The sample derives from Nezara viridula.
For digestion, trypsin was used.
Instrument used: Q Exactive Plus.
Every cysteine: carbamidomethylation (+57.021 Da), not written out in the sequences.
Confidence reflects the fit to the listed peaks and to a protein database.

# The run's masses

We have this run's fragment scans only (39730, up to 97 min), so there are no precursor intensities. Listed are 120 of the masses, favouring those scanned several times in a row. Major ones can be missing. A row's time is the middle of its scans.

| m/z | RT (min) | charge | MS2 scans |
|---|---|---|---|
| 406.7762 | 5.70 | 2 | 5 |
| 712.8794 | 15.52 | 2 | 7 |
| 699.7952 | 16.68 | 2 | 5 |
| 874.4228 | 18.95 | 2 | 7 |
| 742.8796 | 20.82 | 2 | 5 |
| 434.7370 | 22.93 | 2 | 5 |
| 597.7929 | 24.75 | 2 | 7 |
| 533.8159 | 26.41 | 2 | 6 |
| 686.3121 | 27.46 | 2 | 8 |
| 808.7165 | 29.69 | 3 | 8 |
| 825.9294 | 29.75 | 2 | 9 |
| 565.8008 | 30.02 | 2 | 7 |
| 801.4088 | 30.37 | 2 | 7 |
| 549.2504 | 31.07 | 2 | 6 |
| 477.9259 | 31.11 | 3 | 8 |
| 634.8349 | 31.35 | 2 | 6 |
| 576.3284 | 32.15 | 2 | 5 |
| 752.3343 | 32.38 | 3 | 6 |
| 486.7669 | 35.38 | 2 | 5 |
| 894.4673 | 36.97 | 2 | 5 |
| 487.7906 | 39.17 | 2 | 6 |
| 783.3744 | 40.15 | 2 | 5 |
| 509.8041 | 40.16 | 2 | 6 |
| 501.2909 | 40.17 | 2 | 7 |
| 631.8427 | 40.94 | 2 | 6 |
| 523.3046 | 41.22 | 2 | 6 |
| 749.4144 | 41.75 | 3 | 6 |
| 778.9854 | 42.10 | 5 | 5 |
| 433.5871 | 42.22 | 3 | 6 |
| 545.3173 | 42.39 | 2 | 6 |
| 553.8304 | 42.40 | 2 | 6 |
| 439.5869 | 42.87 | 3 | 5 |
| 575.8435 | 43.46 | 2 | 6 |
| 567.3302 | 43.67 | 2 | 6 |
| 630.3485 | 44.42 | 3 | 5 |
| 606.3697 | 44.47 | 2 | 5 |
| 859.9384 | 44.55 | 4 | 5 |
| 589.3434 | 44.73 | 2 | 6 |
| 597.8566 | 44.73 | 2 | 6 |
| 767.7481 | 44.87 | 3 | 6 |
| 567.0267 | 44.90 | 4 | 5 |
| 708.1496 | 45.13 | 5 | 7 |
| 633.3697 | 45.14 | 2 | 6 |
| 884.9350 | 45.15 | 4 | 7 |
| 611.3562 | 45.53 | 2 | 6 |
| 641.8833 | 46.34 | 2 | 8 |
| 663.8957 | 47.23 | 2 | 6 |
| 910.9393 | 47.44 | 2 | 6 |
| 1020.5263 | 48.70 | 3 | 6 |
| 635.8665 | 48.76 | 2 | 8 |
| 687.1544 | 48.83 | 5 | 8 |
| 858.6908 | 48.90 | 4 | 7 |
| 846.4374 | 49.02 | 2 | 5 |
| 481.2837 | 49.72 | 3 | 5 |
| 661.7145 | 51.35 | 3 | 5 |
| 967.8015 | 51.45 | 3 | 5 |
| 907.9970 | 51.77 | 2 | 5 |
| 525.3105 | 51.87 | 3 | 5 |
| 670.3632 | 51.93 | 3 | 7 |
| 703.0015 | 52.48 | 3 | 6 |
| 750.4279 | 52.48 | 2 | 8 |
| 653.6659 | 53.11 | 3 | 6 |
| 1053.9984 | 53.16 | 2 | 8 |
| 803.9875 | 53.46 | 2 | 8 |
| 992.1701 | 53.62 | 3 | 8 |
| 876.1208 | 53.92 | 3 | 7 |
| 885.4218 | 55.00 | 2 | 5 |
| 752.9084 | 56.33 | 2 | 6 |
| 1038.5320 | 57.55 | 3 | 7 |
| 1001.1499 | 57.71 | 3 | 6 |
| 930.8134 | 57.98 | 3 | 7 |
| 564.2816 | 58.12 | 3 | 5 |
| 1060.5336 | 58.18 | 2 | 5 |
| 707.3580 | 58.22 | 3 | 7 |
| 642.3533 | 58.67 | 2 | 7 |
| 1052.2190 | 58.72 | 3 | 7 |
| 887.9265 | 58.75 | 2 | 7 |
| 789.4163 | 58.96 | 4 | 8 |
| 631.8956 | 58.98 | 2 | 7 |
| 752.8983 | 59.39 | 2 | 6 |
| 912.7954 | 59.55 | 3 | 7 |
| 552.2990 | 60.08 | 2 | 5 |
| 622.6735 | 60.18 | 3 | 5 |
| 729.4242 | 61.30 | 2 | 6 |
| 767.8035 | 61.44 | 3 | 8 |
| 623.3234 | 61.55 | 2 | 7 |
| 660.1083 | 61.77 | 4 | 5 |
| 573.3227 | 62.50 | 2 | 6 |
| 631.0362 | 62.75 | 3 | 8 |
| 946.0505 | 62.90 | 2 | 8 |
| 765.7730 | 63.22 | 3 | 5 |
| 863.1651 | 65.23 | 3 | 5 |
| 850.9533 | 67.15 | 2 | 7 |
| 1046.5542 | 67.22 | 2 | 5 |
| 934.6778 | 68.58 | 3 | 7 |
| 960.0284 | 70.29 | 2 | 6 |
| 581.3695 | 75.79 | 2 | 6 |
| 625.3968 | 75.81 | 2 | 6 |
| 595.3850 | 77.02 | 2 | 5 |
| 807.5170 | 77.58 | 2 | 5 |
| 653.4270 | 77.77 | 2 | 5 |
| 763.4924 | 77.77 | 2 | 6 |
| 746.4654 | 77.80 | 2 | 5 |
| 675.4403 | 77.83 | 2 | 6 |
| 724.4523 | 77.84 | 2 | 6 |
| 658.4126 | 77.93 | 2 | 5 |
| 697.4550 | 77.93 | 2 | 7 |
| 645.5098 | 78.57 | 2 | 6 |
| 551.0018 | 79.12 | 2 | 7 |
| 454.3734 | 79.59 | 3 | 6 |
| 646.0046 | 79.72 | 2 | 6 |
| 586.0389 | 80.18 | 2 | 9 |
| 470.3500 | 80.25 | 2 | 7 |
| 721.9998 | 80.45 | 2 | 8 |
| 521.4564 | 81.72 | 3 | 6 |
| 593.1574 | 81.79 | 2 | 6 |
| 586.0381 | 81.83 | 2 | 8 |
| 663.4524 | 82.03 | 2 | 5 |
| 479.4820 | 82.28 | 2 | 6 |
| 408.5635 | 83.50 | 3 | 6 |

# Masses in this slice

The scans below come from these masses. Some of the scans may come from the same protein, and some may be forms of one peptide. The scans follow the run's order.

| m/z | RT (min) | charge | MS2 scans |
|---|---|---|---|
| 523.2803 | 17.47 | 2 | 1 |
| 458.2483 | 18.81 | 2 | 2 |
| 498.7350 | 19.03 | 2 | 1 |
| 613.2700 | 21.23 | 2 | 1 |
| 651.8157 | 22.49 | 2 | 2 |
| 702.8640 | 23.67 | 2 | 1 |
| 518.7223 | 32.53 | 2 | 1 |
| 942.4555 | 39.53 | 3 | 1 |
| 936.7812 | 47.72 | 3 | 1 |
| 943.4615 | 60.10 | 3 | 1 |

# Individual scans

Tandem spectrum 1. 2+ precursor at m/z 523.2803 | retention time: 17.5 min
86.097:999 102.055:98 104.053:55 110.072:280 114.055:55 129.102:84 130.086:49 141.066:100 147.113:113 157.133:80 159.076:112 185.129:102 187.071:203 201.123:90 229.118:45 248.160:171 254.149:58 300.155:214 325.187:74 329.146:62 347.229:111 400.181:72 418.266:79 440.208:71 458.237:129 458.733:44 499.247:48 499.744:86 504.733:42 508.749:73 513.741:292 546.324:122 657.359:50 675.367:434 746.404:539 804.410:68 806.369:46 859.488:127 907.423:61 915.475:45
Annotated peaks: 86.097 = imm L/I; 102.055 = imm E; 129.102 = y(1)-H2O+; 130.086 = y(1)-NH3+; 147.113 = y(1)+; 157.133 = int(LA-CO); 159.076 = a(2)+; 185.129 = int(LA); 187.071 = b(2)+; 201.123 = int(VT); 229.118 = int(DL); 248.160 = y(2)+; 300.155 = b(3)+; 329.146 = int(AEQ); 347.229 = y(3)+; 400.181 = int(AEQA); 418.266 = y(4)+; 546.324 = y(5)+; 657.359 = y(6)-H2O+; 675.367 = y(6)+; 746.404 = y(7)+; 859.488 = y(8)+
Top hit: ADLAEQAVTK
Probability: 99%
Source protein: Myosin heavy chain (NEZAVI_LOCUS9245, A0A9P0HDG2)

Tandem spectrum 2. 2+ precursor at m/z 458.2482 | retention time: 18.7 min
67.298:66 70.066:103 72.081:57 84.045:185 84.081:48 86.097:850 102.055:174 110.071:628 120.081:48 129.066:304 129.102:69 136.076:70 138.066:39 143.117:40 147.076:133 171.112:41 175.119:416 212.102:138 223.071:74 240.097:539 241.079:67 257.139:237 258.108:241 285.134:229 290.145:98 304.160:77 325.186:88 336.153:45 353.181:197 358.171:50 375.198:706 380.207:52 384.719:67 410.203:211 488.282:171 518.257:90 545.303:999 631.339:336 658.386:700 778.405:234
Annotated peaks: 84.045 = imm E-H2O; 86.097 = imm L/I; 102.055 = a(1)+; 143.117 = int(LG-CO); 171.112 = int(LG); 175.119 = y(1)+; 240.097 = b(2)-H2O+; 241.079 = b(2)-NH3+; 258.108 = b(2)+; 304.160 = y(2)+; 353.181 = b(3)-H2O+; 358.171 = y(3)-NH3+; 375.198 = y(3)+; 384.719 = y(7)-H2O++; 410.203 = b(4)-H2O+; 488.282 = y(4)+; 545.303 = y(5)+; 658.386 = y(6)+
Top hit: EQLGIAER
Probability: 99%
Source protein: Myosin heavy chain (NEZAVI_LOCUS9245, A0A9P0HDG2)

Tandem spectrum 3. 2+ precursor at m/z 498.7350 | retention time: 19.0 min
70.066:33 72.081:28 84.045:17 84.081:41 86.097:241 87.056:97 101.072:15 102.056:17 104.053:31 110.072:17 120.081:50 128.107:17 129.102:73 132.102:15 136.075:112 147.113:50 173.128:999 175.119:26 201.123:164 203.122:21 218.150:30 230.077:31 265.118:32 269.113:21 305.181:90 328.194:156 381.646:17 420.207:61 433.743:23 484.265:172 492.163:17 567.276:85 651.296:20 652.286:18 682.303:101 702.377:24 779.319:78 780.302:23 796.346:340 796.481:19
Annotated peaks: 84.081 = imm K-NH3; 86.097 = imm L/I; 87.056 = imm N; 120.081 = imm F; 129.102 = y(1)-H2O+; 147.113 = y(1)+; 173.128 = a(2)+; 201.123 = b(2)+; 218.150 = y(2)+; 230.077 = int(ND); 305.181 = y(3)+; 420.207 = y(4)+; 567.276 = y(5)+; 682.303 = y(6)+; 779.319 = b(7)+; 796.346 = y(7)+
Top hit: SLNDFDSAK
Probability: 99%
Source protein: Myosin heavy chain (NEZAVI_LOCUS9245, A0A9P0HDG2)

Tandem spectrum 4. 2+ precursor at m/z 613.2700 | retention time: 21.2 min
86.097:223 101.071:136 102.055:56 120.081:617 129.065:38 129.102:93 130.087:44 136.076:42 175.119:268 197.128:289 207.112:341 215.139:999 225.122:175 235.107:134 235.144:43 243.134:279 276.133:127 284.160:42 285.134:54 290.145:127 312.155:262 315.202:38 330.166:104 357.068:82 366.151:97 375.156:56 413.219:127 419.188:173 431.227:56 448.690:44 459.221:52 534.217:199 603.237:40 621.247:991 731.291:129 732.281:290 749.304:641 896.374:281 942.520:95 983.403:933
Annotated peaks: 86.097 = imm L/I; 101.071 = imm Q; 102.055 = a(1)+; 120.081 = imm F; 175.119 = y(1)+; 207.112 = int(SF-CO); 215.139 = a(2)+; 225.122 = b(2)-H2O+; 235.107 = int(SF); 243.134 = b(2)+; 276.133 = int(FQ); 290.145 = y(2)+; 312.155 = b(3)-H2O+; 330.166 = b(3)+; 366.151 = y(6)-H2O++; 375.156 = y(6)++; 419.188 = y(3)+; 448.690 = y(7)++; 459.221 = b(4)-H2O+; 534.217 = y(4)+; 603.237 = y(5)-H2O+; 621.247 = y(5)+; 731.291 = y(6)-H2O+; 732.281 = y(6)-NH3+; 749.304 = y(6)+; 896.374 = y(7)+; 983.403 = y(8)+
Top hit: ELSFQSDEDR
Probability: 99%
Source protein: Myosin heavy chain (NEZAVI_LOCUS9245, A0A9P0HDG2)

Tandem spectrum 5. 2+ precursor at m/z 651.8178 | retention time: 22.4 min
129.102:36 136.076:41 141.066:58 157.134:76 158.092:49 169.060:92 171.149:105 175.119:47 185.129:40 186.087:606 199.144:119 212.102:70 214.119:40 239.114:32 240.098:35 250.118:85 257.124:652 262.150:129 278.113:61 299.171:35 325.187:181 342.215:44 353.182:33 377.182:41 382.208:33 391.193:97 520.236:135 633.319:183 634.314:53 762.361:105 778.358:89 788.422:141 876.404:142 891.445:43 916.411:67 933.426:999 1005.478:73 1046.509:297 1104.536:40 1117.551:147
Annotated peaks: 157.134 = int(AL-CO); 158.092 = a(2)+; 169.060 = b(2)-NH3+; 175.119 = y(1)+; 185.129 = int(AL); 186.087 = b(2)+; 239.114 = b(3)-H2O+; 240.098 = b(3)-NH3+; 257.124 = b(3)+; 262.150 = y(2)+; 299.171 = int(NAL); 353.182 = b(4)-NH3+; 391.193 = y(3)+; 520.236 = y(4)+; 633.319 = y(5)+; 762.361 = y(6)+; 876.404 = y(7)+; 933.426 = y(8)+; 1046.509 = y(9)+; 1117.551 = y(10)+
Top hit: ANALGNELEESR
Probability: 99%
Source protein: Myosin heavy chain (NEZAVI_LOCUS9245, A0A9P0HDG2)

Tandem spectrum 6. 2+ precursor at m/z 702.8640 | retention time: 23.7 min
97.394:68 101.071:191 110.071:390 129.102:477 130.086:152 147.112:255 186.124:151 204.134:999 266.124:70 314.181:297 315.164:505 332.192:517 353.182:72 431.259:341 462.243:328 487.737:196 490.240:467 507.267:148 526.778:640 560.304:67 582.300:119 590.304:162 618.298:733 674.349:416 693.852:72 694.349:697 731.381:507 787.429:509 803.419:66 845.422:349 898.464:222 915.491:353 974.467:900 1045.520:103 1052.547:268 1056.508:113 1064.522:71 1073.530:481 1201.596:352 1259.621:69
Annotated peaks: 101.071 = imm Q; 110.071 = imm H; 129.102 = y(1)-H2O+; 130.086 = y(1)-NH3+; 147.112 = y(1)+; 186.124 = y(2)-H2O+; 204.134 = y(2)+; 266.124 = int(QH); 314.181 = y(3)-H2O+; 315.164 = y(3)-NH3+; 332.192 = y(3)+; 353.182 = b(3)+; 431.259 = y(4)+; 462.243 = a(4)+; 487.737 = b(8)++; 490.240 = b(4)+; 507.267 = int(LQHQ); 526.778 = y(9)++; 560.304 = y(5)+; 590.304 = a(5)+; 618.298 = b(5)+; 674.349 = y(6)+; 693.852 = prec-H2O++; 694.349 = prec-NH3++; 731.381 = b(6)+; 787.429 = y(7)+; 845.422 = b(7)+; 898.464 = y(8)-NH3+; 915.491 = y(8)+; 974.467 = b(8)+; 1052.547 = y(9)+; 1056.508 = b(9)-NH3+; 1073.530 = b(9)+; 1201.596 = b(10)+
Top hit: [Gln->pyro-Glu]-QLQHQLNEVQGK
Probability: 99%
Source protein: Myosin heavy chain (NEZAVI_LOCUS9245, A0A9P0HDG2)

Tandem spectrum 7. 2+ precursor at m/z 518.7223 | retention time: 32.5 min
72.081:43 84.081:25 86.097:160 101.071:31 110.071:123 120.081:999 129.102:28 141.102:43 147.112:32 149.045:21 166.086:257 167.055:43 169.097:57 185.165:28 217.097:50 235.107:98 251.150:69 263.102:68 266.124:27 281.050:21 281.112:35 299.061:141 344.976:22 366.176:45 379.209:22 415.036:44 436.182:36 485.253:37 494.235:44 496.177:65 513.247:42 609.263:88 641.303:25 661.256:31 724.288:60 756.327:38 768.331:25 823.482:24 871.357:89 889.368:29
Annotated peaks: 86.097 = imm L/I; 101.071 = imm Q; 110.071 = imm H; 120.081 = imm F; 166.086 = y(1)+; 235.107 = a(2)+; 251.150 = int(LH); 263.102 = b(2)+; 266.124 = int(HQ); 281.112 = y(2)+; 366.176 = int(DLH); 379.209 = int(LHQ); 436.182 = b(7)++; 485.253 = a(4)+; 494.235 = int(DLHQ); 496.177 = int(HQDD); 513.247 = b(4)+; 641.303 = b(5)+; 661.256 = y(5)+; 756.327 = b(6)+; 871.357 = b(7)+; 889.368 = y(7)+
Top hit: FDLHQDDF
Probability: 99%
Source protein: Myosin heavy chain (NEZAVI_LOCUS9245, A0A9P0HDG2)

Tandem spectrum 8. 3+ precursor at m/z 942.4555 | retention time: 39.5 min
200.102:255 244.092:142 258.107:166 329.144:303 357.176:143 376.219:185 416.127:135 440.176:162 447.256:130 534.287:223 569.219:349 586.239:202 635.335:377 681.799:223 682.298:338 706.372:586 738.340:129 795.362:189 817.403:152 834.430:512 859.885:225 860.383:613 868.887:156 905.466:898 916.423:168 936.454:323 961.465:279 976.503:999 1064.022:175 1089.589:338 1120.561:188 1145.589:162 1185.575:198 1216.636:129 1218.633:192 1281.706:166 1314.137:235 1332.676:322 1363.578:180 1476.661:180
Annotated peaks: 200.102 = b(2)+; 244.092 = int(NE); 258.107 = int(EQ); 329.144 = b(3)+; 357.176 = int(INE); 376.219 = y(4)+; 440.176 = b(4)-NH3+; 447.256 = y(5)+; 534.287 = y(6)+; 569.219 = b(5)-NH3+; 635.335 = y(7)+; 681.799 = b(12)-H2O++; 682.298 = b(6)-NH3+; 706.372 = y(8)+; 738.340 = b(13)-H2O++; 795.362 = b(14)-H2O++; 817.403 = y(9)-NH3+; 834.430 = y(9)+; 859.885 = b(15)-H2O++; 860.383 = b(15)-NH3++; 868.887 = b(15)++; 905.466 = y(10)+; 916.423 = b(16)-H2O++; 936.454 = prec-H2O+++; 976.503 = y(11)+; 1064.022 = y(21)++; 1089.589 = y(12)+; 1120.561 = y(22)++; 1218.633 = y(13)+; 1332.676 = y(14)+; 1363.578 = b(12)-NH3+; 1476.661 = b(13)-NH3+
Top hit: QAEQELTDAHEQINELAAQATSASAAK
Probability: 99%
Source protein: Myosin heavy chain (NEZAVI_LOCUS9245, A0A9P0HDG2)

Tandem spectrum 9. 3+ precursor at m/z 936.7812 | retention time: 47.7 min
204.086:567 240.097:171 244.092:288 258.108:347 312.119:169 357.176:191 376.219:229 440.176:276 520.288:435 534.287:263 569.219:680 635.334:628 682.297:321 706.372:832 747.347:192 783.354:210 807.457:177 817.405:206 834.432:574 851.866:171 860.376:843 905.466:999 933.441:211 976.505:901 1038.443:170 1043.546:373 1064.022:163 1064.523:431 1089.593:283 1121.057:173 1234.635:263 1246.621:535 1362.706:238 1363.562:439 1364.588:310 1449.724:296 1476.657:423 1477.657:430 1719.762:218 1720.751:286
Against scan 8, this peptide measures about 17.02 Da lighter. Shared peaks include that scan's y(6)+, y(7)+, y(8)+, y(9)+, y(10)+, y(11)+, y(12)+ and y(21)++. Shifted by that mass, divided by the ion's charge: scan 8's b(3)+ to 312.119, b(15)++ to 860.376.
Annotated peaks: 240.097 = int(EQ-H2O); 244.092 = int(NE); 258.108 = int(EQ); 312.119 = b(3)+; 357.176 = int(INE); 376.219 = y(4)+; 440.176 = b(4)+; 534.287 = y(6)+; 569.219 = b(5)+; 635.334 = y(7)+; 682.297 = b(6)+; 706.372 = y(8)+; 783.354 = b(7)+; 817.405 = y(9)-NH3+; 834.432 = y(9)+; 851.866 = b(15)-NH3++; 860.376 = b(15)++; 905.466 = y(10)+; 976.505 = y(11)+; 1064.022 = y(21)++; 1089.593 = y(12)+; 1363.562 = b(12)+; 1476.657 = b(13)+; 1477.657 = b(13)+ M+1; 1719.762 = b(15)+; 1720.751 = b(15)+ M+1
Top hit: [Gln->pyro-Glu]-QAEQELTDAHEQINELAAQATSASAAK
Probability: 99%
Source protein: Myosin heavy chain (NEZAVI_LOCUS9245, A0A9P0HDG2)

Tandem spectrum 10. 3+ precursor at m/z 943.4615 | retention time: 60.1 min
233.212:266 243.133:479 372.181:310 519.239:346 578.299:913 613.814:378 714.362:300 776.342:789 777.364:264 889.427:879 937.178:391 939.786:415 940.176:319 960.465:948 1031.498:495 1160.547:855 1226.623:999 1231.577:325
Annotated peaks: 243.133 = b(2)+; 372.181 = y(3)-H2O+; 519.239 = y(4)+; 578.299 = b(10)++; 613.814 = b(11)++; 714.362 = b(6)+; 776.342 = y(6)+; 889.427 = y(7)+; 960.465 = y(8)+; 1031.498 = y(9)+; 1160.547 = y(10)+; 1226.623 = b(11)+; 1231.577 = y(11)+
Top hit: LEVEKDELQAALEEAEAALEQEENK
Probability: 90%
Source protein: Myosin heavy chain (NEZAVI_LOCUS9245, A0A9P0HDG2)

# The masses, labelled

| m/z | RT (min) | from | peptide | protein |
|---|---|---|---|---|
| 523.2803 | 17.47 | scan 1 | ADLAEQAVTK | Myosin heavy chain (A0A9P0HDG2) |
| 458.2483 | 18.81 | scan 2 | EQLGIAER | Myosin heavy chain (A0A9P0HDG2) |
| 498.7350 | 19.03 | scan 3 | SLNDFDSAK | Myosin heavy chain (A0A9P0HDG2) |
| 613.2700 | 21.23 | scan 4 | ELSFQSDEDR | Myosin heavy chain (A0A9P0HDG2) |
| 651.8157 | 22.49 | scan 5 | ANALGNELEESR | Myosin heavy chain (A0A9P0HDG2) |
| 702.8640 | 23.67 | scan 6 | [Gln->pyro-Glu]-QLQHQLNEVQGK | Myosin heavy chain (A0A9P0HDG2) |
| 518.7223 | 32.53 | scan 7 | FDLHQDDF | Myosin heavy chain (A0A9P0HDG2) |
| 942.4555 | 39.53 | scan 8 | QAEQELTDAHEQINELAAQATSASAAK | Myosin heavy chain (A0A9P0HDG2) |
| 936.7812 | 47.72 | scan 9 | [Gln->pyro-Glu]-QAEQELTDAHEQINELAAQATSASAAK | Myosin heavy chain (A0A9P0HDG2) |
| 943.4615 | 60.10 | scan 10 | LEVEKDELQAALEEAEAALEQEENK | Myosin heavy chain (A0A9P0HDG2) |

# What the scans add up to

- Scans 1, 2, 3, 4, 5, 6, 7, 8, 9 and 10: 9 peptides of Myosin heavy chain (NEZAVI_LOCUS9245, A0A9P0HDG2). These scans cover residues 1258-1269, 1276-1284, 1540-1564, 1676-1683, 1685-1696, 1708-1734, 1856-1865, 1917-1926 and 1963-1970 of its 1970 residues.